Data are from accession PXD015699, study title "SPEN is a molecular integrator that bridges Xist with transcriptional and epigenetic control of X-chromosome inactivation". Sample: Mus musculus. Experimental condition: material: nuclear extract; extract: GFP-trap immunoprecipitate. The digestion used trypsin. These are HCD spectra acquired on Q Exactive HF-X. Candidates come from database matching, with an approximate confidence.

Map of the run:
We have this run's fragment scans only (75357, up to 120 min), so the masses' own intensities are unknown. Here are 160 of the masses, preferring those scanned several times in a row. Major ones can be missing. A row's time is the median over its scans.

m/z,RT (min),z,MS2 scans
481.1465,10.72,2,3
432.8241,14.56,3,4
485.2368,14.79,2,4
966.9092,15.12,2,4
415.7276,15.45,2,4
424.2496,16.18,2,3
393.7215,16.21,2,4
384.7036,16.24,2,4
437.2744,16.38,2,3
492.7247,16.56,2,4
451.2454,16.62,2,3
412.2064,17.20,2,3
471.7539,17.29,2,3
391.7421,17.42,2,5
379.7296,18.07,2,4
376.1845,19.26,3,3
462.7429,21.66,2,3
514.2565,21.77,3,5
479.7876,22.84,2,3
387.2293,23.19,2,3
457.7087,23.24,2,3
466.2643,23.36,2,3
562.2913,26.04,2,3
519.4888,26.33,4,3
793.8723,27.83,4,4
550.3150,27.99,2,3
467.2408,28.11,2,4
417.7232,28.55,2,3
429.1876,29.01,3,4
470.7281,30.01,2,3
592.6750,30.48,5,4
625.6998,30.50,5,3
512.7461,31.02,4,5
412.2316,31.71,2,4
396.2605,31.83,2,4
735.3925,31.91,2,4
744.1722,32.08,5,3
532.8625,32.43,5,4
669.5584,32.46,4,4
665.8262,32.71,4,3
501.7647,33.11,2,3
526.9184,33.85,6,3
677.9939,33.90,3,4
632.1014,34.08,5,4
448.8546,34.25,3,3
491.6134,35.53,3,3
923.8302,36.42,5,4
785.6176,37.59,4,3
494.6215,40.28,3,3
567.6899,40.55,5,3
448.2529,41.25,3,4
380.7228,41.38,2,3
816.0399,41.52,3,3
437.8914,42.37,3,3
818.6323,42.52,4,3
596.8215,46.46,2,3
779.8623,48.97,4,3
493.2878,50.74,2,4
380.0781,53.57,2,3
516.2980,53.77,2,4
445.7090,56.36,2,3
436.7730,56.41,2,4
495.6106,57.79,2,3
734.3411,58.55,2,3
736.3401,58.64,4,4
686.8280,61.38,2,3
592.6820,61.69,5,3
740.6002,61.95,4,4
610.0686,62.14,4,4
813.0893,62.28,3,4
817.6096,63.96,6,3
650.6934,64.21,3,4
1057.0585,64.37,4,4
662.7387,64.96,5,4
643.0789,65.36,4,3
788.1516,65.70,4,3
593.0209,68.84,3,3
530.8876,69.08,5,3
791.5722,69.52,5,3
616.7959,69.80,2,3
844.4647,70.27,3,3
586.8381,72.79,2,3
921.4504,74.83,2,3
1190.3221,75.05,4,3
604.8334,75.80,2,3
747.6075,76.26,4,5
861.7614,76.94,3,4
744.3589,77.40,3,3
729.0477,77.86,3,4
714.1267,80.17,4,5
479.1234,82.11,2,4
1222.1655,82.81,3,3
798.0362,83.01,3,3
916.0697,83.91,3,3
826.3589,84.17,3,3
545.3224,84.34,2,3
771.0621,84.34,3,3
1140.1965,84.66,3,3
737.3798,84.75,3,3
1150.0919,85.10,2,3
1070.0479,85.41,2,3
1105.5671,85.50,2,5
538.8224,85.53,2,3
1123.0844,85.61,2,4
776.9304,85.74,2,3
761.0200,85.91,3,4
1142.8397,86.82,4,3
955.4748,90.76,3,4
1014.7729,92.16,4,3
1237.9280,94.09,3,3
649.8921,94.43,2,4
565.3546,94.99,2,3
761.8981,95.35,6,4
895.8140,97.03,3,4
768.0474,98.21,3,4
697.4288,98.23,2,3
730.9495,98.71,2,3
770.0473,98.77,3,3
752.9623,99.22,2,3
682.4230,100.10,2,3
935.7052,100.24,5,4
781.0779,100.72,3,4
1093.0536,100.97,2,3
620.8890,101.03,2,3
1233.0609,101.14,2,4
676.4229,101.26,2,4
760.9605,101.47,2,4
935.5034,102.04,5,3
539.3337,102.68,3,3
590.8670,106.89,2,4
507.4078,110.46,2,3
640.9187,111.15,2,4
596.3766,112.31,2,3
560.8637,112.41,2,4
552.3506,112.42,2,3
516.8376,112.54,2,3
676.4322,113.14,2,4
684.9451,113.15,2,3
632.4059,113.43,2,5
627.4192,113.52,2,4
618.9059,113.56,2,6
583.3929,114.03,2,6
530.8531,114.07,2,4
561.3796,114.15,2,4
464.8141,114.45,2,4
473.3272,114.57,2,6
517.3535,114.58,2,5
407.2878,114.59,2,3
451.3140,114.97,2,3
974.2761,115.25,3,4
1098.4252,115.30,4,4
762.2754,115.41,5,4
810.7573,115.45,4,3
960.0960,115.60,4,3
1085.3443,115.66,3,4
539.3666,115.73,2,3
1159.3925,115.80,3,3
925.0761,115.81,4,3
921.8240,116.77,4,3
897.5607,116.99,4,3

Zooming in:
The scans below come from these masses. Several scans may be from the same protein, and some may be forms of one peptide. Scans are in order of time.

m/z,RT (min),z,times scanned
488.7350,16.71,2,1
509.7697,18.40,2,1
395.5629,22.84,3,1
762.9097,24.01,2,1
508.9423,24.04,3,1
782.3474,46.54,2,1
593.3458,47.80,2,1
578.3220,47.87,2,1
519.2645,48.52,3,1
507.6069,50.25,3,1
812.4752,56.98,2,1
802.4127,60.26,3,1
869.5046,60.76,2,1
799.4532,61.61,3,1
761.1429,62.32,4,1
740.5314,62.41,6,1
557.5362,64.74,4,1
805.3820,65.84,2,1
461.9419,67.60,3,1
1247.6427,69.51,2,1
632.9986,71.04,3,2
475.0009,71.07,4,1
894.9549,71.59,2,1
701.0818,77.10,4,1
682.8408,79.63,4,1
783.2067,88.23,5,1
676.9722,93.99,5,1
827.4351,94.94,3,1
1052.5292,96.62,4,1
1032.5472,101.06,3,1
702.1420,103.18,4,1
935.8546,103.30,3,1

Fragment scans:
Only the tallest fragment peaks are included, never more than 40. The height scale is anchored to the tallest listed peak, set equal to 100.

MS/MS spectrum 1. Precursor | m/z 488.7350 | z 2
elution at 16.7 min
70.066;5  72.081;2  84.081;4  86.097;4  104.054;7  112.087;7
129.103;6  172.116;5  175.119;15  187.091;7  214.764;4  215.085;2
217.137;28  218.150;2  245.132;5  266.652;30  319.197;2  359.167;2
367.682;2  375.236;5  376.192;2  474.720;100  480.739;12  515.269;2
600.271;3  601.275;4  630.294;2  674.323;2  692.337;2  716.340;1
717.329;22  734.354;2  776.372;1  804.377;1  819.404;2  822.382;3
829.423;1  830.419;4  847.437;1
Call: not identified

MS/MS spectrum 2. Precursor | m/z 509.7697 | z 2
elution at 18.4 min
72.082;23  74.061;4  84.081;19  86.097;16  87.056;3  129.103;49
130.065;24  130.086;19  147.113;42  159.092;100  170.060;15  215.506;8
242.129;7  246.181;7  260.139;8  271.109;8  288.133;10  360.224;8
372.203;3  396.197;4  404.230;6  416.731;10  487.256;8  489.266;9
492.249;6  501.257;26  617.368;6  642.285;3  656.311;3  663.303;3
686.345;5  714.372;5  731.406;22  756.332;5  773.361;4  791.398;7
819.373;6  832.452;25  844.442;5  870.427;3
Call: WTNKENVK
Confidence: confident, 99%
Runners-up: none close
Protein: Probable ATP-dependent RNA helicase DHX40 (Dhx40, Q6PE54)
Explained peaks: 72.082 (Imm-V); 74.061 (Imm-T); 84.081 (Imm-K-NH3); 87.056 (Imm-N); 129.103 (y1-H2O); 130.086 (y1-NH3); 147.113 (y1); 159.092 (Imm-W); 246.181 (y2); 260.139 (a2); 288.133 (b2); 360.224 (y3); 416.731 (y7(2+)); 489.266 (y4); 501.257 (precursor-NH3(2+)); 617.368 (y5); 642.285 (b5-NH3); 714.372 (y6-NH3); 731.406 (y6); 756.332 (b6-NH3); 773.361 (b6); 832.452 (y7)

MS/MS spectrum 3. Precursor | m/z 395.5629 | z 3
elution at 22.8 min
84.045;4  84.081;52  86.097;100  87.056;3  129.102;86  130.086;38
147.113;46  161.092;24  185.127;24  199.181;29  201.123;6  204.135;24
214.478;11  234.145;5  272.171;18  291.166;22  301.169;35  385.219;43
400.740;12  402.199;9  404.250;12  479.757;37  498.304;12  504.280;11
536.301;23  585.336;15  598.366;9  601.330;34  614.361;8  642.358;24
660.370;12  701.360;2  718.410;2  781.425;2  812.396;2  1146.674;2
Call: LLTRNPAQGSK
Confidence: confident, 99%
Runners-up: none close
Protein: Pyrroline-5-carboxylate reductase 2 (Pycr2, Q922Q4)
Explained peaks: 84.045 (Imm-Q-NH3); 84.081 (Imm-K-NH3); 86.097 (Imm-L/I); 87.056 (Imm-N); 129.102 (y1-H2O); 130.086 (y1-NH3); 147.113 (y1); 199.181 (a2); 234.145 (y2); 291.166 (y3); 402.199 (y4-NH3); 479.757 (y9(2+)); 536.301 (y10(2+)); 598.366 (b5); 701.360 (y7)

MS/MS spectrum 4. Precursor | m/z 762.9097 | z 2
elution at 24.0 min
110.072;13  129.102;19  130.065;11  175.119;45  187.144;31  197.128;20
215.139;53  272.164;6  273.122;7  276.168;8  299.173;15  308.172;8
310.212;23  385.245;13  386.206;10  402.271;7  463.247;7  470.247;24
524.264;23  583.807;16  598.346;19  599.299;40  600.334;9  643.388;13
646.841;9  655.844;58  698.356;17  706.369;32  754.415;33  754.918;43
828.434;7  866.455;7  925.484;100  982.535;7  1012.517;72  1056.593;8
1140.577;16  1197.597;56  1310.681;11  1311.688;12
Call: ITIGQSPTEKGHTR
Confidence: confident, 99%
Runners-up: none close
Protein: C-1-tetrahydrofolate synthase, cytoplasmic (Mthfd1, Q922D8)
Explained peaks: 110.072 (Imm-H); 175.119 (y1); 187.144 (a2); 197.128 (b2-H2O); 215.139 (b2); 273.122 (GQS internal); 276.168 (y2); 299.173 (IGQ internal); 310.212 (b3-H2O); 385.245 (b4); 386.206 (IGQS internal); 463.247 (y8(2+)); 470.247 (y4); 598.346 (y5); 599.299 (y11(2+)); 600.334 (b6); 646.841 (y12-H2O(2+)); 655.844 (y12(2+)); 706.369 (y13(2+)); 828.434 (y7); 925.484 (y8); 1012.517 (y9); 1140.577 (y10); 1197.597 (y11); 1310.681 (y12); 1311.688 (y12 M+1)

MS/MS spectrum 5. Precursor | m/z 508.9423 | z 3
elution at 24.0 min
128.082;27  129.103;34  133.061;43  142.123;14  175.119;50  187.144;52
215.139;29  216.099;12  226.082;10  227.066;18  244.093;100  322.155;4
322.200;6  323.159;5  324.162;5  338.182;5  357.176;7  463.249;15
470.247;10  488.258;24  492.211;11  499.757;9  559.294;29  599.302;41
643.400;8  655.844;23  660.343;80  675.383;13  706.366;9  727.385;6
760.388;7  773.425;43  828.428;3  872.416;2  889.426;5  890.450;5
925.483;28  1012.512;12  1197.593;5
Same neutral mass as scan 4, in a different charge state and at about the same time. Shared peaks include that scan's y7, y8, y8(2+), y9, y11, y11(2+), y12(2+) and y13(2+).
Call: ITIGQSPTEKGHTR
Confidence: confident, 99%
Runners-up: none close
Protein: C-1-tetrahydrofolate synthase, cytoplasmic (Mthfd1, Q922D8)
Explained peaks: 175.119 (y1); 187.144 (a2); 215.139 (b2); 463.249 (y8(2+)); 470.247 (y4); 599.302 (y11(2+)); 655.844 (y12(2+)); 706.366 (y13(2+)); 727.385 (y6); 828.428 (y7); 925.483 (y8); 1012.512 (y9); 1197.593 (y11)

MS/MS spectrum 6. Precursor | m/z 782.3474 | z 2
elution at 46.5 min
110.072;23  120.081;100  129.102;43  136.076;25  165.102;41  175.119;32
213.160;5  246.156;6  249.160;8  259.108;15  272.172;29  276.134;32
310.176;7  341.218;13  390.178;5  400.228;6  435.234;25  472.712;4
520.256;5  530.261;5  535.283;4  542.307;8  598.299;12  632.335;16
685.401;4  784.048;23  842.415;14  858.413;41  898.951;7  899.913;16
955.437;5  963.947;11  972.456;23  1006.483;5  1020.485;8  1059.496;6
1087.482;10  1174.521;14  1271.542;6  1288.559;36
Call: FQNSDNPYYYPR
Confidence: confident, 99%
Runners-up: none close
Protein: Telomerase-binding protein EST1A (Smg6, P61406)
Explained peaks: 120.081 (Imm-F); 136.076 (Imm-Y); 175.119 (y1); 259.108 (b2-NH3); 272.172 (y2); 276.134 (b2); 390.178 (b3); 435.234 (y3); 598.299 (y4); 858.413 (y6); 955.437 (y7-NH3); 972.456 (y7); 1087.482 (y8); 1174.521 (y9); 1271.542 (y10-NH3); 1288.559 (y10)

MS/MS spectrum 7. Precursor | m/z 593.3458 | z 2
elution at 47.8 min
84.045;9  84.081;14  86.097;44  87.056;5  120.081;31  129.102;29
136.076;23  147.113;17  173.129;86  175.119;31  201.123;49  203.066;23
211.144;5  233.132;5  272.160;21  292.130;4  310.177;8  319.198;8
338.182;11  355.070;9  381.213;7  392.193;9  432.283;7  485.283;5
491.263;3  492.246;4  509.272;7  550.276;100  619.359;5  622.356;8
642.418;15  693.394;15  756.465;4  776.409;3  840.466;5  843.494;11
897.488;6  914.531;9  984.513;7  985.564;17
Call: SLAASNPILTAK
Confidence: confident, 99%
Runners-up: none close
Protein: Telomerase-binding protein EST1A (Smg6, P61406)
Explained peaks: 84.081 (Imm-K-NH3); 86.097 (Imm-L/I); 87.056 (Imm-N); 129.102 (y1-H2O); 147.113 (y1); 173.129 (a2); 201.123 (b2); 211.144 (PI internal); 272.160 (b3); 319.198 (y3); 432.283 (y4); 642.418 (y6); 756.465 (y7); 843.494 (y8); 914.531 (y9); 985.564 (y10)
Probably mixed in: SDSGFAIQAYK [z=2] - 203.066 (b2); 310.177 (y2); 381.213 (y3); 509.272 (y4); 622.356 (y5); 693.394 (y6); 840.466 (y7); 897.488 (y8); 984.513 (y9)

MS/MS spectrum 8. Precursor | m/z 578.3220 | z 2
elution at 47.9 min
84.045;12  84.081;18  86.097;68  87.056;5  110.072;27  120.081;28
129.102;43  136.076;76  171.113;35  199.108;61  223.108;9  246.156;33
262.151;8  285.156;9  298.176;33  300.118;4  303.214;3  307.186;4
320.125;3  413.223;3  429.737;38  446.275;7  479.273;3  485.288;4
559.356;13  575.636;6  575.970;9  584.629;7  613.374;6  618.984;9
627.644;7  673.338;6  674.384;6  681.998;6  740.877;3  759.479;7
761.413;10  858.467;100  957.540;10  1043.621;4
Call: TPVPSDIAISR
Confidence: confident, 99%
Runners-up: none close
Protein: C-1-tetrahydrofolate synthase, cytoplasmic (Mthfd1, Q922D8)
Explained peaks: 86.097 (Imm-L/I); 171.113 (a2); 199.108 (b2); 262.151 (y2); 298.176 (b3); 300.118 (PSD internal); 429.737 (y8(2+)); 446.275 (y4); 479.273 (y9(2+)); 559.356 (y5); 674.384 (y6); 761.413 (y7); 858.467 (y8); 957.540 (y9)

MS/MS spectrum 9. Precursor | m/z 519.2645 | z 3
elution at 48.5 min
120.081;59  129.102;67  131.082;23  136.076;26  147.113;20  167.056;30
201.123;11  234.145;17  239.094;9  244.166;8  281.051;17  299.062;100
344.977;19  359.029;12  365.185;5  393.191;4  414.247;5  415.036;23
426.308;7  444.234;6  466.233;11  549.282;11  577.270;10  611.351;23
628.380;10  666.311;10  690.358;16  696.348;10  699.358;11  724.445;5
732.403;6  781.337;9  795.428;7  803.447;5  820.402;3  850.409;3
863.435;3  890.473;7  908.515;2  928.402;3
Call: SALRVTFDAETMSK
Confidence: confident, 99%
Runners-up: none close
Protein: Telomerase-binding protein EST1A (Smg6, P61406)
Explained peaks: 120.081 (Imm-F); 129.102 (y1-H2O); 131.082 (a2); 147.113 (y1); 234.145 (y2); 244.166 (a3); 365.185 (y3); 466.233 (y4); 577.270 (y5-H2O); 611.351 (b6-NH3); 628.380 (b6); 666.311 (y6); 690.358 (y12-H2O(2+)); 699.358 (y12(2+)); 781.337 (y7); 890.473 (b8); 928.402 (y8)

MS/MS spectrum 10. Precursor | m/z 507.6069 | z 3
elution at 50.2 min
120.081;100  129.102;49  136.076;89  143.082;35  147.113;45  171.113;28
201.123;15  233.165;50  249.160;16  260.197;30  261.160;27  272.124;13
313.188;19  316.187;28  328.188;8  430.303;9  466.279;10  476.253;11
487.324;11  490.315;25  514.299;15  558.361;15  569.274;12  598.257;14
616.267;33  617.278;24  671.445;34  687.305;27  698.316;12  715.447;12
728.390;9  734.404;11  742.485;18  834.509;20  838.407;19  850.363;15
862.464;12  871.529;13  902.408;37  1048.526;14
Call: DRENTAYIQAIVK
Confidence: confident, 98%
Runners-up: none close
Protein: Probable ATP-dependent RNA helicase DHX40 (Dhx40, Q6PE54)
Explained peaks: 129.102 (y1-H2O); 136.076 (Imm-Y); 147.113 (y1); 313.188 (IQA internal); 430.303 (y4); 476.253 (AYIQ internal); 558.361 (y5); 598.257 (b5-H2O); 616.267 (b5); 671.445 (y6); 687.305 (b6); 834.509 (y7); 850.363 (b7)

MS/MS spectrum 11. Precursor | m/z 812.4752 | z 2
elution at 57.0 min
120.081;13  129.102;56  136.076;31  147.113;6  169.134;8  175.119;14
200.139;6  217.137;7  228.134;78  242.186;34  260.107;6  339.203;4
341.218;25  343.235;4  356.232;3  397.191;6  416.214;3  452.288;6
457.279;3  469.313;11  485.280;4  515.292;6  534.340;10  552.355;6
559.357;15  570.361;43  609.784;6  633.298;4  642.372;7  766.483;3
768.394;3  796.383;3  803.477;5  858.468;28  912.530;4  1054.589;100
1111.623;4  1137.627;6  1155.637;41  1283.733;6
Compared with scan 8, this peptide measures about 468.31 Da heavier. Recurring here: that scan's y5 and y8. Moved by the same mass: scan 8's b3 to 766.483 (b7 here).
Call: LNLKTPVPSDIAISR
Confidence: confident, 99%
Runners-up: none close
Protein: C-1-tetrahydrofolate synthase, cytoplasmic (Mthfd1, Q922D8)
Explained peaks: 175.119 (y1); 200.139 (a2); 228.134 (b2); 242.186 (LK internal); 341.218 (b3); 343.235 (LKT internal); 356.232 (NLK internal); 452.288 (b4-NH3); 457.279 (NLKT internal); 469.313 (b4); 552.355 (b5-H2O); 559.357 (y5); 570.361 (b5); 642.372 (y12(2+)); 766.483 (b7); 803.477 (precursor-H2O(2+)); 858.468 (y8); 1054.589 (y10); 1137.627 (y11-H2O); 1155.637 (y11); 1283.733 (y12)

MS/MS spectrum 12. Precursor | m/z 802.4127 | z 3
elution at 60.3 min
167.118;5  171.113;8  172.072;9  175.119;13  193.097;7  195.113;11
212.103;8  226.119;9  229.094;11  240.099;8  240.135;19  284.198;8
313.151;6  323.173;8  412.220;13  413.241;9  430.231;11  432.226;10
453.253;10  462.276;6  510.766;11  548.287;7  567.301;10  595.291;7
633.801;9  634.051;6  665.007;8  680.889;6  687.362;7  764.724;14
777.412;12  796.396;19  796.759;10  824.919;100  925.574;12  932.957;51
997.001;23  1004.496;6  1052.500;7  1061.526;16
Call: LGIEKTDPTTLTDDEINRFAR
Confidence: probable, 90%
Runners-up: none close
Protein: C-1-tetrahydrofolate synthase, cytoplasmic (Mthfd1, Q922D8)
Explained peaks: 171.113 (b2); 175.119 (y1); 284.198 (b3); 413.241 (b4); 453.253 (y7(2+)); 510.766 (y8(2+)); 764.724 (y20(3+)); 824.919 (y14(2+)); 932.957 (y16(2+)); 997.001 (y17(2+)); 1061.526 (y18(2+))

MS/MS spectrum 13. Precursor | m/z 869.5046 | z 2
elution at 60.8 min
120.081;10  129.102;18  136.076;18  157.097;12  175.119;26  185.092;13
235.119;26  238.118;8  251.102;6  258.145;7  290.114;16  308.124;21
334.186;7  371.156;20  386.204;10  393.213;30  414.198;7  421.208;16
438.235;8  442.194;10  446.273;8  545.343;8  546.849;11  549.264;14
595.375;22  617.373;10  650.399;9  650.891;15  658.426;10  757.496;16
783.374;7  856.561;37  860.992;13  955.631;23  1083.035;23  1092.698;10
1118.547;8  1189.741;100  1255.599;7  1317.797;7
Call: YSGLQPHVVVLVATVR
Confidence: confident, 99%
Runners-up: none close
Protein: C-1-tetrahydrofolate synthase, cytoplasmic (Mthfd1, Q922D8)
Explained peaks: 136.076 (Imm-Y); 175.119 (y1); 235.119 (PH internal); 251.102 (b2); 258.145 (SGL internal); 290.114 (b3-H2O); 308.124 (b3); 334.186 (PHV internal); 386.204 (SGLQ internal); 393.213 (a4); 421.208 (b4); 446.273 (y4); 545.343 (y5); 546.849 (y10(2+)); 549.264 (b5); 595.375 (y11(2+)); 650.399 (y12-H2O(2+)); 650.891 (y12-NH3(2+)); 658.426 (y6); 757.496 (y7); 783.374 (b7); 856.561 (y8); 860.992 (precursor-NH3(2+)); 955.631 (y9); 1092.698 (y10); 1189.741 (y11); 1317.797 (y12)

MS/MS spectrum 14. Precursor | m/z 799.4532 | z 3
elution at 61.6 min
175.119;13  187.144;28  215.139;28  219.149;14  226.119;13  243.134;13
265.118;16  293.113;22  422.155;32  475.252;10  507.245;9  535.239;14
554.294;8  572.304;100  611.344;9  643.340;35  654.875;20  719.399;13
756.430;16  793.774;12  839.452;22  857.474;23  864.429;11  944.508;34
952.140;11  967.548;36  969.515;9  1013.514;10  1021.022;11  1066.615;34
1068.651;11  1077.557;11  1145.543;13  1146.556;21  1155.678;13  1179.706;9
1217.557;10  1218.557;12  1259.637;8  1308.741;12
Call: TLLDRVKLESPTVSTLAPPSSGK
Confidence: probable, 90%
Runners-up: none close
Protein: Pyrroline-5-carboxylate reductase 2 (Pycr2, Q922Q4)
Explained peaks: 187.144 (a2); 215.139 (b2); 243.134 (LE internal); 475.252 (y5); 554.294 (y6-H2O); 572.304 (y6); 643.340 (y7); 756.430 (y8); 793.774 (precursor-NH3(3+)); 857.474 (y9); 944.508 (y10); 1068.651 (b9); 1155.678 (b10)

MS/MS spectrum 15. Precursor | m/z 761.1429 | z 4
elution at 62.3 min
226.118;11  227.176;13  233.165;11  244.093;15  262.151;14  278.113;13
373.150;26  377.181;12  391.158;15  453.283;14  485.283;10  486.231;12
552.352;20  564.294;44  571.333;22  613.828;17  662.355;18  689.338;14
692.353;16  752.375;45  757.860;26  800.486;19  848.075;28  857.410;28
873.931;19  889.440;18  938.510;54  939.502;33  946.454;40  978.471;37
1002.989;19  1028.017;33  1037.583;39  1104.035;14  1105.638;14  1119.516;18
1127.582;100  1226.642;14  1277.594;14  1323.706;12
Call: GEWIKPGAVVIDCGINYVPDDTKPNGRK
Confidence: probable, 90%
Runners-up: none close
Protein: C-1-tetrahydrofolate synthase, cytoplasmic (Mthfd1, Q922D8)
Explained peaks: 226.118 (PGA internal); 278.113 (NY internal); 373.150 (b3); 377.181 (NYV internal); 486.231 (b4); 564.294 (y10(2+)); 571.333 (y5); 613.828 (y11(2+)); 752.375 (y13(2+)); 800.486 (y7); 938.510 (b9); 946.454 (y17(2+)); 1002.989 (y18(2+)); 1037.583 (b10); 1127.582 (y10); 1226.642 (y11)

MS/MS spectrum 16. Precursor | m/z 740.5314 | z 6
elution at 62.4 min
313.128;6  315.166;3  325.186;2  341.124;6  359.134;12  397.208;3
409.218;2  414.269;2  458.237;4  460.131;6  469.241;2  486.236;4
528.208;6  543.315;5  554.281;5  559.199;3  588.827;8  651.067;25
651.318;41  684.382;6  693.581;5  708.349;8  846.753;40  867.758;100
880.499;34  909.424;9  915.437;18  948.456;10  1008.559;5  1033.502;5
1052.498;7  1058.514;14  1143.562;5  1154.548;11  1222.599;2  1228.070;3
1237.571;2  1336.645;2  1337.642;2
Call: no reliable match

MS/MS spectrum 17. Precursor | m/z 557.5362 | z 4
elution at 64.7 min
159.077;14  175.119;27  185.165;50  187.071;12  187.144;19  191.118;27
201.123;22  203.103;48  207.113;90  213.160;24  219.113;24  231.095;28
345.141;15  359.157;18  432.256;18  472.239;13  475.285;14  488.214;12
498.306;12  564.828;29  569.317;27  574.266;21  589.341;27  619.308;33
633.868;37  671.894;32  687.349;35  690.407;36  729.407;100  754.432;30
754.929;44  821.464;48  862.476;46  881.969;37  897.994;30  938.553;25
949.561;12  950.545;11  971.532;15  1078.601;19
Call: AYTEEDLDLVEKGFSNLRK
Confidence: probable, 90%
Runners-up: none close
Protein: C-1-tetrahydrofolate synthase, cytoplasmic (Mthfd1, Q922D8)
Explained peaks: 207.113 (a2); 475.285 (y8(2+)); 589.341 (y10(2+)); 821.464 (y7); 881.969 (y15(2+)); 949.561 (y8); 1078.601 (y9)

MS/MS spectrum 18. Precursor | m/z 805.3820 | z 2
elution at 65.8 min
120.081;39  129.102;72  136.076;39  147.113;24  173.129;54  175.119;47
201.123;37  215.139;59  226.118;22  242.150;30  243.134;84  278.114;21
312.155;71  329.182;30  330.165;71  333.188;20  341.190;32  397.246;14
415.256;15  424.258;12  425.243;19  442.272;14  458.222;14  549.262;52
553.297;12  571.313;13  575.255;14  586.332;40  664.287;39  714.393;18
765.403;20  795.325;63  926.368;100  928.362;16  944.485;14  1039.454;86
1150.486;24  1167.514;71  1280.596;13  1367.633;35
Call: IESIQLMMDSETGR
Confidence: confident, 99%
Runners-up: none close
Protein: RNA-binding protein 39 (Rbm39, Q8VH51)
Explained peaks: 173.129 (SI-CO internal); 175.119 (y1); 201.123 (SI internal); 215.139 (a2); 242.150 (IQ internal); 243.134 (b2); 312.155 (b3-H2O); 329.182 (SIQ internal); 330.165 (b3); 333.188 (y3); 425.243 (b4-H2O); 458.222 (ESIQ internal); 549.262 (y5); 553.297 (b5-H2O); 571.313 (b5); 575.255 (y10-H2O(2+)); 664.287 (y6); 795.325 (y7); 926.368 (y8); 1039.454 (y9); 1150.486 (y10-NH3); 1167.514 (y10); 1280.596 (y11); 1367.633 (y12)

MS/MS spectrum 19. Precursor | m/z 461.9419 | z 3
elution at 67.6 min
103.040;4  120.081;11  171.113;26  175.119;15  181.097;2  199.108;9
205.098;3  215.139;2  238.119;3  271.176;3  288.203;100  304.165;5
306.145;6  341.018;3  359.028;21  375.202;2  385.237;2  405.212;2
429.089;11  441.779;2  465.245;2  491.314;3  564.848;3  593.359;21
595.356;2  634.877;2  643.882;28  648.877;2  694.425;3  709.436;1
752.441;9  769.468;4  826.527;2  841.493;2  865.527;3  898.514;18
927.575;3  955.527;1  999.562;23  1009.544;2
Call: PTGFVLPIRDIR
Confidence: confident, 99%
Runners-up: none close
Protein: C-1-tetrahydrofolate synthase, cytoplasmic (Mthfd1, Q922D8)
Explained peaks: 120.081 (Imm-F); 171.113 (a2); 175.119 (y1); 181.097 (b2-H2O); 199.108 (b2); 205.098 (GF internal); 238.119 (b3-H2O); 271.176 (y2-NH3); 288.203 (y2); 304.165 (GFV internal); 306.145 (TGF internal); 385.237 (y6(2+)); 405.212 (TGFV internal); 441.779 (y7(2+)); 491.314 (y8(2+)); 564.848 (y9(2+)); 593.359 (y10(2+)); 595.356 (PIRDI internal); 634.877 (y11-H2O(2+)); 643.882 (y11(2+)); 752.441 (y6-NH3); 769.468 (y6); 865.527 (y7-NH3)

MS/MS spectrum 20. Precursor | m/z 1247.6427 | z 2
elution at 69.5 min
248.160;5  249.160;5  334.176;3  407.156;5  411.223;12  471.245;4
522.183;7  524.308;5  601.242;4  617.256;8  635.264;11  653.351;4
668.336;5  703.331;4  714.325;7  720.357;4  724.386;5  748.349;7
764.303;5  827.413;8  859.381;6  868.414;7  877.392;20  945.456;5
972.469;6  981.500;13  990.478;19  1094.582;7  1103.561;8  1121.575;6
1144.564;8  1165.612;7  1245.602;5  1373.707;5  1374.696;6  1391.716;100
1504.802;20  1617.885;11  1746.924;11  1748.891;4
Call: IYGADDIELLPEAQNKAEIYTK
Confidence: confident, 99%
Runners-up: none close
Protein: C-1-tetrahydrofolate synthase, cytoplasmic (Mthfd1, Q922D8)
Explained peaks: 248.160 (y2); 249.160 (a2); 334.176 (b3); 407.156 (YGAD internal); 411.223 (y3); 471.245 (DIEL internal); 524.308 (y4); 617.256 (b6-H2O); 635.264 (b6); 653.351 (y5); 668.336 (PEAQNK internal); 720.357 (a7); 724.386 (y6); 748.349 (b7); 859.381 (b8-H2O); 877.392 (b8); 972.469 (b9-H2O); 990.478 (b9); 1094.582 (y9); 1103.561 (b10); 1165.612 (y10); 1373.707 (y12-H2O); 1374.696 (y12-NH3); 1391.716 (y12); 1504.802 (y13); 1617.885 (y14); 1746.924 (y15)

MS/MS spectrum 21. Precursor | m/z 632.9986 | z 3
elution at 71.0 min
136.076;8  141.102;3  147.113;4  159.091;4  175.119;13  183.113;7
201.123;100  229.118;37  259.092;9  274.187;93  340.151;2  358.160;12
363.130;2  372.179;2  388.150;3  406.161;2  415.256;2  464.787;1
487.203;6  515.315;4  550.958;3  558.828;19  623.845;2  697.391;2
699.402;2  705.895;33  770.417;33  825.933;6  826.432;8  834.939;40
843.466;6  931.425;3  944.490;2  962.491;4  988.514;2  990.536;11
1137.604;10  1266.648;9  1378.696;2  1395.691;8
Call: DLEEFFSTVGKVRDVR
Confidence: confident, 99%
Runners-up: none close
Protein: RNA-binding protein 39 (Rbm39, Q8VH51)
Explained peaks: 175.119 (y1); 201.123 (a2); 229.118 (b2); 259.092 (EE internal); 274.187 (y2); 340.151 (b3-H2O); 358.160 (b3); 372.179 (LEE internal); 388.150 (EEF-H2O internal); 406.161 (EEF internal); 415.256 (y7(2+)); 464.787 (y8(2+)); 487.203 (b4); 515.315 (y9(2+)); 558.828 (y10(2+)); 623.845 (y11-NH3(2+)); 705.895 (y12(2+)); 770.417 (y13(2+)); 825.933 (y14-H2O(2+)); 826.432 (y14-NH3(2+)); 834.939 (y14(2+))

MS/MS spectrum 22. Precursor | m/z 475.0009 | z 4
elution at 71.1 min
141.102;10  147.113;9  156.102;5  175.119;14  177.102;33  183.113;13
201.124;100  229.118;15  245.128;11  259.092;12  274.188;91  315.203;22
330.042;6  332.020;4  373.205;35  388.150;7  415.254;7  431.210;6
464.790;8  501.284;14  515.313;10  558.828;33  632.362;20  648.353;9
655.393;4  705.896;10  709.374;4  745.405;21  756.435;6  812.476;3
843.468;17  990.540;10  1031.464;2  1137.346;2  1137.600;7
The same neutral mass as scan 21, in a different charge state and at about the same time. Shared peaks include scan 21's b2, y1, y2, y7(2+), y8(2+), y9(2+), y10(2+) and y12(2+).
Call: DLEEFFSTVGKVRDVR
Confidence: confident, 99%
Runners-up: none close
Protein: RNA-binding protein 39 (Rbm39, Q8VH51)
Explained peaks: 175.119 (y1); 201.124 (a2); 229.118 (b2); 259.092 (EE internal); 274.188 (y2); 415.254 (y7(2+)); 464.790 (y8(2+)); 515.313 (y9(2+)); 558.828 (y10(2+)); 632.362 (y11(2+)); 705.896 (y12(2+)); 812.476 (y7-NH3)

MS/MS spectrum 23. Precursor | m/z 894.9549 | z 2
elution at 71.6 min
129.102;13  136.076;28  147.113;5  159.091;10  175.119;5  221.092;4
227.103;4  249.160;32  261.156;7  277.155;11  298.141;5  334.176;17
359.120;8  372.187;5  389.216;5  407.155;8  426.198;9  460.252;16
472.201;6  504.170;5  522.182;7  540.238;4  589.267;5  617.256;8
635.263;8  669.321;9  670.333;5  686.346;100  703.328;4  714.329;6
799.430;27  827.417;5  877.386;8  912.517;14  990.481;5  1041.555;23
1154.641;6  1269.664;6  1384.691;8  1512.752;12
Against scan 20, this peptide measures about 705.38 Da lighter. Recurring here: scan 20's b3, b6, b8 and b9. Moved by the same mass: scan 20's y9 to 389.216 (y3 here), y12 to 686.346 (y6 here), y13 to 799.430 (y7 here), y14 to 912.517 (y8 here), y15 to 1041.555 (y9 here).
Call: IYGADDIELLPEAQNK
Confidence: confident, 99%
Runners-up: none close
Protein: C-1-tetrahydrofolate synthase, cytoplasmic (Mthfd1, Q922D8)
Explained peaks: 129.102 (y1-H2O); 136.076 (Imm-Y); 147.113 (y1); 221.092 (YG internal); 227.103 (PE internal); 249.160 (a2); 261.156 (y2); 277.155 (b2); 298.141 (PEA internal); 334.176 (b3); 359.120 (GADD internal); 372.187 (y3-NH3); 389.216 (y3); 407.155 (YGAD internal); 426.198 (PEAQ internal); 460.252 (y4); 540.238 (PEAQN internal); 617.256 (b6-H2O); 635.263 (b6); 669.321 (y6-NH3); 686.346 (y6); 799.430 (y7); 877.386 (b8); 912.517 (y8); 990.481 (b9); 1041.555 (y9); 1154.641 (y10); 1269.664 (y11); 1384.691 (y12); 1512.752 (y14)

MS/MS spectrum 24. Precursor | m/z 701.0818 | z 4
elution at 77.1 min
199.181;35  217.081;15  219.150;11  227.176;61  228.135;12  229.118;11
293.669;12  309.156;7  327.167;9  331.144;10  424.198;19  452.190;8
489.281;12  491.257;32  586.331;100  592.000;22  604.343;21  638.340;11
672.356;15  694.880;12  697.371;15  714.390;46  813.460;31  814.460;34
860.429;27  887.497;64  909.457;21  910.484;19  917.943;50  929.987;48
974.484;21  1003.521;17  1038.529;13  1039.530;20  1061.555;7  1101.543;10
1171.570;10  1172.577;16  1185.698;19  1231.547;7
Call: TDASSASSFLDSDELERTGIDLGTTGR
Confidence: probable, 90%
Runners-up: none close
Protein: RNA-binding protein 39 (Rbm39, Q8VH51)
Explained peaks: 217.081 (b2); 293.669 (y6-H2O(2+)); 491.257 (y5); 586.331 (y6-H2O); 604.343 (y6); 638.340 (y12(2+)); 694.880 (y13(2+)); 860.429 (y16(2+)); 917.943 (y17(2+)); 974.484 (y18(2+))

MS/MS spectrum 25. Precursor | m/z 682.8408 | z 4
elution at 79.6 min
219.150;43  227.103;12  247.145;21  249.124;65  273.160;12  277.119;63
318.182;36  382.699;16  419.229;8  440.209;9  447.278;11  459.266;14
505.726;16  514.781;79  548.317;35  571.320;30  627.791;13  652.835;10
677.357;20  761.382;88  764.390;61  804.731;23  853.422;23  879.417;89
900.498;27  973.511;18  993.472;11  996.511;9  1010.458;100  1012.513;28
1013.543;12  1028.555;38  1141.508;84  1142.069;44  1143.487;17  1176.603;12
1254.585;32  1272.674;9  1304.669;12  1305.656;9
Call: GIFEPFGRIESIQLMMDSETGRSK
Confidence: probable, 90%
Runners-up: none close
Protein: RNA-binding protein 39 (Rbm39, Q8VH51)
Explained peaks: 227.103 (EP internal); 249.124 (FE-CO internal); 277.119 (FE internal); 318.182 (b3); 382.699 (y7(2+)); 440.209 (y8(2+)); 548.317 (y5); 627.791 (y11(2+)); 677.357 (y6); 761.382 (y20(3+)); 764.390 (y7); 853.422 (y22(3+)); 879.417 (y8); 1010.458 (y9); 1141.508 (y10); 1254.585 (y11)

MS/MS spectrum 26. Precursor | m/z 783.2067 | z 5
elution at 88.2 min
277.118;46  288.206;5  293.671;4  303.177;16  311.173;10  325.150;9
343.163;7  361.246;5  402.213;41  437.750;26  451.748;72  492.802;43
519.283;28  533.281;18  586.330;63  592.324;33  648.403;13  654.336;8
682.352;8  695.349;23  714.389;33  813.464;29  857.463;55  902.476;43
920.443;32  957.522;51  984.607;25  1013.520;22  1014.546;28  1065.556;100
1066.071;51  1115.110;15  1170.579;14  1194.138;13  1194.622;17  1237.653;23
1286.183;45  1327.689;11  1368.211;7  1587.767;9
Call: FEPPLFHPNVYPSGTVCLSILEEDKDWRPAITIK
Confidence: probable, 90%
Runners-up: none close
Protein: SUMO-conjugating enzyme UBC9 (Ube2i, P63280)
Explained peaks: 277.118 (b2); 311.173 (PNV internal); 343.163 (PSGT internal); 361.246 (y3); 492.802 (y8(2+)); 592.324 (PPLFH internal); 857.463 (y14(2+)); 957.522 (y16(2+)); 984.607 (y8); 1065.556 (y18(2+)); 1115.110 (y19(2+)); 1194.138 (y21(2+)); 1237.653 (y22(2+)); 1286.183 (y23(2+))

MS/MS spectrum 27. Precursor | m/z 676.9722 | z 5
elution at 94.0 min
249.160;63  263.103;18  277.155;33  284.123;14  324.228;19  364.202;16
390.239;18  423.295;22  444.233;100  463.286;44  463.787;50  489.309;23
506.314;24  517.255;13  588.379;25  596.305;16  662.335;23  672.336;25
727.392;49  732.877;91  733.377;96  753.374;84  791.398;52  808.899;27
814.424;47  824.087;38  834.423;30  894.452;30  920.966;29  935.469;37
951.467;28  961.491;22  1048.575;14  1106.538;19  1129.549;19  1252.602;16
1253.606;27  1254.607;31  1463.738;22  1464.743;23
Call: YILVVPLIVINELDGLAKGQETDHRAGGYAR
Confidence: probable, 90%
Runners-up: none close
Protein: Telomerase-binding protein EST1A (Smg6, P61406)
Explained peaks: 249.160 (a2); 277.155 (b2); 324.228 (PLI internal); 390.239 (b3); 423.295 (VPLI internal); 444.233 (y8(2+)); 489.309 (b4); 588.379 (b5); 596.305 (y17(3+)); 672.336 (y19(3+)); 733.377 (y7-NH3); 753.374 (y21(3+)); 808.899 (y15(2+)); 824.087 (y23(3+)); 951.467 (y18(2+)); 1129.549 (y21(2+))
Probably mixed in: ATENDIYNFFSPLNPMR [z=3] - 517.255 (y4); 727.392 (y6); 814.424 (y7); 961.491 (y8)

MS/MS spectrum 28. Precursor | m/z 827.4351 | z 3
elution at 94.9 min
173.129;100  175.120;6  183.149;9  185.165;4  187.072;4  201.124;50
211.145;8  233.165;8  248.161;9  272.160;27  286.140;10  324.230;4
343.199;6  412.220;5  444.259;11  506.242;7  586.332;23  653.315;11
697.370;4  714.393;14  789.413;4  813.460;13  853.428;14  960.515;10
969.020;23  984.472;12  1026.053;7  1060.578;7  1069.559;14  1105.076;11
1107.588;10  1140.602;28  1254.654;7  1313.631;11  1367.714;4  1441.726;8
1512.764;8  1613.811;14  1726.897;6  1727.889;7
Relative to scan 7, this peptide measures about 1294.61 Da heavier. The peaks in common include scan 7's b2 and b3. Shifted by that mass: scan 7's y1 to 1441.726 (y12 here), y3 to 1613.811 (y14 here), y4 to 1726.897 (y15 here).
Call: SLAASNPILTAKESLMSLFEETK
Confidence: confident, 99%
Runners-up: none close
Protein: Telomerase-binding protein EST1A (Smg6, P61406)
Explained peaks: 173.129 (a2); 183.149 (PI-CO internal); 201.124 (b2); 211.145 (PI internal); 248.161 (y2); 272.160 (b3); 324.230 (PIL internal); 343.199 (b4); 412.220 (b5-H2O); 506.242 (y4); 653.315 (y5); 853.428 (y7); 960.515 (y17-NH3(2+)); 969.020 (y17(2+)); 984.472 (y8); 1069.559 (y19(2+)); 1105.076 (y20(2+)); 1140.602 (y21(2+)); 1313.631 (y11); 1441.726 (y12); 1512.764 (y13); 1613.811 (y14); 1726.897 (y15); 1727.889 (y15 M+1)

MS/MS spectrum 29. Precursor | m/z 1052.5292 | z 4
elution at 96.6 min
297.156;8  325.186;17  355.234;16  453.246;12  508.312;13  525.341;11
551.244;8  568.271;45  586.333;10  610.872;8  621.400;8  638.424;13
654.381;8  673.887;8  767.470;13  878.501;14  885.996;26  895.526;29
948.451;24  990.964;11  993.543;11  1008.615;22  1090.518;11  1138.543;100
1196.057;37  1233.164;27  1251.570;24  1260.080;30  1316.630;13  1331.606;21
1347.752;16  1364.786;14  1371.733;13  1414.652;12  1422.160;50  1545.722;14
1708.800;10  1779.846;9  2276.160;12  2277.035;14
Call: QILLGIQELLNEPNIQDPAQAEAYTIYCQNRVEYEK
Confidence: probable, 90%
Runners-up: none close
Protein: SUMO-conjugating enzyme UBC9 (Ube2i, P63280)
Explained peaks: 297.156 (PAQ internal); 325.186 (PNI internal); 355.234 (b3); 453.246 (PNIQ internal); 508.312 (b5-NH3); 525.341 (b5); 551.244 (y4-NH3); 568.271 (y4); 621.400 (b6-NH3); 638.424 (b6); 878.501 (b8-NH3); 895.526 (b8); 948.451 (y24(3+)); 1008.615 (b9); 1138.543 (y19(2+)); 1196.057 (y20(2+)); 1251.570 (y21-NH3(2+)); 1260.080 (y21(2+)); 1316.630 (y22(2+)); 1331.606 (y10); 1347.752 (b12-NH3); 1364.786 (b12); 1422.160 (y24(2+)); 1545.722 (y12); 1708.800 (y13); 1779.846 (y14)

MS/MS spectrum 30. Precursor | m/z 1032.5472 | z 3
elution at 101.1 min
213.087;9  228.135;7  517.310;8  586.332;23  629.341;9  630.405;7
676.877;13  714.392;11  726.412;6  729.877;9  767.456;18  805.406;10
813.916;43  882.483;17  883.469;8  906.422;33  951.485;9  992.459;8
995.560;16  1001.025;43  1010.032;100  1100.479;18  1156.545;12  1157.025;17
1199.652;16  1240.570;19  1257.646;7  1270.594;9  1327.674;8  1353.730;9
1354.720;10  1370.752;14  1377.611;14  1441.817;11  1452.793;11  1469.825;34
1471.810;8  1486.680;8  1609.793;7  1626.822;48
Call: QMELEIRPLFLVPDTNGFIDHLASLAR
Confidence: probable, 90%
Runners-up: none close
Protein: Telomerase-binding protein EST1A (Smg6, P61406)
Explained peaks: 213.087 (PD internal); 517.310 (y5); 629.341 (b10(2+)); 630.405 (y6); 676.877 (b11-H2O(2+)); 726.412 (b12-H2O(2+)); 767.456 (y7); 805.406 (y15-NH3(2+)); 813.916 (y15(2+)); 882.483 (y8); 883.469 (b15-NH3(2+)); 995.560 (y9); 1199.652 (y11); 1353.730 (b11-NH3); 1370.752 (b11); 1441.817 (a12); 1452.793 (b12-NH3); 1469.825 (b12); 1609.793 (y15-NH3); 1626.822 (y15)

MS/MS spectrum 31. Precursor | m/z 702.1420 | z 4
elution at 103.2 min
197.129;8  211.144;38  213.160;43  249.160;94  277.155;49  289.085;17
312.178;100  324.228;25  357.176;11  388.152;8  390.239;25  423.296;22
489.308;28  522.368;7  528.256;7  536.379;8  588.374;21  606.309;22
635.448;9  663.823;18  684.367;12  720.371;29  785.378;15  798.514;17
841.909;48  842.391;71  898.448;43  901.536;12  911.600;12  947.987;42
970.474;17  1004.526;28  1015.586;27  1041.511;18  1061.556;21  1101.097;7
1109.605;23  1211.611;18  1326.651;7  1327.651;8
Against scan 27, this peptide measures about 575.29 Da lighter. The peaks in common include scan 27's b2, b3, b4 and b5. Shifted by that mass, divided by the ion's charge: that scan's y18(2+) to 663.823 (y12(2+) here), y21(2+) to 841.909 (y15(2+) here).
Call: YILVVPLIVINELDGLAKGQETDHR
Confidence: confident, 99%
Runners-up: none close
Protein: Telomerase-binding protein EST1A (Smg6, P61406)
Explained peaks: 197.129 (VP internal); 211.144 (PL internal); 213.160 (LV internal); 249.160 (a2); 277.155 (b2); 312.178 (y2); 324.228 (PLI internal); 357.176 (INE internal); 390.239 (b3); 423.296 (VPLI internal); 489.308 (b4); 528.256 (y4); 536.379 (PLIVI internal); 588.374 (b5); 606.309 (y11(2+)); 663.823 (y12(2+)); 720.371 (y13(2+)); 798.514 (b7); 841.909 (y15(2+)); 842.391 (y7); 898.448 (y16(2+)); 911.600 (b8); 947.987 (y17(2+)); 970.474 (y8); 1004.526 (y18(2+)); 1041.511 (y9); 1101.097 (y20-NH3(2+)); 1109.605 (y20(2+)); 1211.611 (y11); 1326.651 (y12); 1327.651 (y12 M+1)

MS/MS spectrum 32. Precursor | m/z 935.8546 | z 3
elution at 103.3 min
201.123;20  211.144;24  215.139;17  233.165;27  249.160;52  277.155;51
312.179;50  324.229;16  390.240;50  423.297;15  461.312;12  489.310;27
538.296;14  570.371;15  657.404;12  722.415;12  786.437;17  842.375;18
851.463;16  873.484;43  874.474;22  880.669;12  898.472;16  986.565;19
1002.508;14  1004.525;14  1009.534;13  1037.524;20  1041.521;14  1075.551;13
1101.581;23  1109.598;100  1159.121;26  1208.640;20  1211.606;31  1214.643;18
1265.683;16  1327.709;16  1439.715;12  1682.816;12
Same neutral mass as scan 31, in a different charge state and at about the same time. Recurring here: that scan's b3, b4, y2, y7, y9, y11, y18(2+) and y20(2+).
Call: YILVVPLIVINELDGLAKGQETDHR
Confidence: probable, 90%
Runners-up: none close
Protein: Telomerase-binding protein EST1A (Smg6, P61406)
Explained peaks: 211.144 (PL internal); 249.160 (a2); 277.155 (b2); 312.179 (y2); 324.229 (PLI internal); 390.240 (b3); 423.297 (VPLI internal); 461.312 (a4); 489.310 (b4); 570.371 (b5-H2O); 842.375 (y7); 1004.525 (y18(2+)); 1041.521 (y9); 1109.598 (y20(2+)); 1159.121 (y21(2+)); 1211.606 (y11); 1439.715 (y13); 1682.816 (y15)

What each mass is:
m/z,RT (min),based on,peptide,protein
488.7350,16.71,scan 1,unknown,-
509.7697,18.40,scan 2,WTNKENVK,Dhx40
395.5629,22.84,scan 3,LLTRNPAQGSK,Pycr2
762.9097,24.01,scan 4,ITIGQSPTEKGHTR,Mthfd1
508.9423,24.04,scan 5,ITIGQSPTEKGHTR,Mthfd1
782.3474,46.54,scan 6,FQNSDNPYYYPR,Smg6
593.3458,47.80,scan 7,SLAASNPILTAK,Smg6
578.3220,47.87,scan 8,TPVPSDIAISR,Mthfd1
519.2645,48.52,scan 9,SALRVTFDAETMSK,Smg6
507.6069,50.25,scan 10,DRENTAYIQAIVK,Dhx40
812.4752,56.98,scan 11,LNLKTPVPSDIAISR,Mthfd1
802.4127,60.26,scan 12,LGIEKTDPTTLTDDEINRFAR,Mthfd1
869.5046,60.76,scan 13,YSGLQPHVVVLVATVR,Mthfd1
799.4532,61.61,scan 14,TLLDRVKLESPTVSTLAPPSSGK,Pycr2
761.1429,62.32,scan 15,GEWIKPGAVVIDCGINYVPDDTKPNGRK,Mthfd1
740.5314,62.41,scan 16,unknown,-
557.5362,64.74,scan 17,AYTEEDLDLVEKGFSNLRK,Mthfd1
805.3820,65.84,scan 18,IESIQLMMDSETGR,Rbm39
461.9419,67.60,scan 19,PTGFVLPIRDIR,Mthfd1
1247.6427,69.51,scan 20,IYGADDIELLPEAQNKAEIYTK,Mthfd1
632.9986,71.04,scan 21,DLEEFFSTVGKVRDVR,Rbm39
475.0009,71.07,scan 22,DLEEFFSTVGKVRDVR,Rbm39
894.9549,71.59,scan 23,IYGADDIELLPEAQNK,Mthfd1
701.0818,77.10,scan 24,TDASSASSFLDSDELERTGIDLGTTGR,Rbm39
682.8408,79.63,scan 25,GIFEPFGRIESIQLMMDSETGRSK,Rbm39
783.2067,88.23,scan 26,FEPPLFHPNVYPSGTVCLSILEEDKDWRPAITIK,Ube2i
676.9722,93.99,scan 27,YILVVPLIVINELDGLAKGQETDHRAGGYAR,Smg6
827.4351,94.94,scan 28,SLAASNPILTAKESLMSLFEETK,Smg6
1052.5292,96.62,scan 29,QILLGIQELLNEPNIQDPAQAEAYTIYCQNRVEYEK,Ube2i
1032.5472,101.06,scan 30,QMELEIRPLFLVPDTNGFIDHLASLAR,Smg6
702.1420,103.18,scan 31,YILVVPLIVINELDGLAKGQETDHR,Smg6
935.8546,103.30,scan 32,YILVVPLIVINELDGLAKGQETDHR,Smg6

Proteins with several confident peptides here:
- Scans 2 and 10: 2 peptides of Probable ATP-dependent RNA helicase DHX40 (Dhx40, Q6PE54). These scans cover residues 249-261 and 723-730 of its 779 residues.
- Scans 3 and 14: 2 peptides of Pyrroline-5-carboxylate reductase 2 (Pycr2, Q922Q4). These scans cover residues 285-318 of its 320 residues.
- Scans 4, 5, 8, 11, 12, 13, 15, 17, 19, 20 and 23: 10 peptides of C-1-tetrahydrofolate synthase, cytoplasmic (Mthfd1, Q922D8). These scans cover residues 224-251, 310-324, 500-520, 544-557, 687-702, 722-740, 833-854 and 881-892 of its 935 residues.
- Scans 6, 7, 9, 27, 28, 30, 31 and 32: 7 peptides of Telomerase-binding protein EST1A (Smg6, P61406). These scans cover residues 347-360, 500-511, 791-813, 1237-1263 and 1270-1300 of its 1418 residues.
- Scans 18, 21, 22, 24 and 25: 4 peptides of RNA-binding protein 39 (Rbm39, Q8VH51). These scans cover residues 168-183, 268-291 and 330-356 of its 530 residues.
- Scans 26 and 29: 2 peptides of SUMO-conjugating enzyme UBC9 (Ube2i, P63280). These scans cover residues 77-146 of its 158 residues.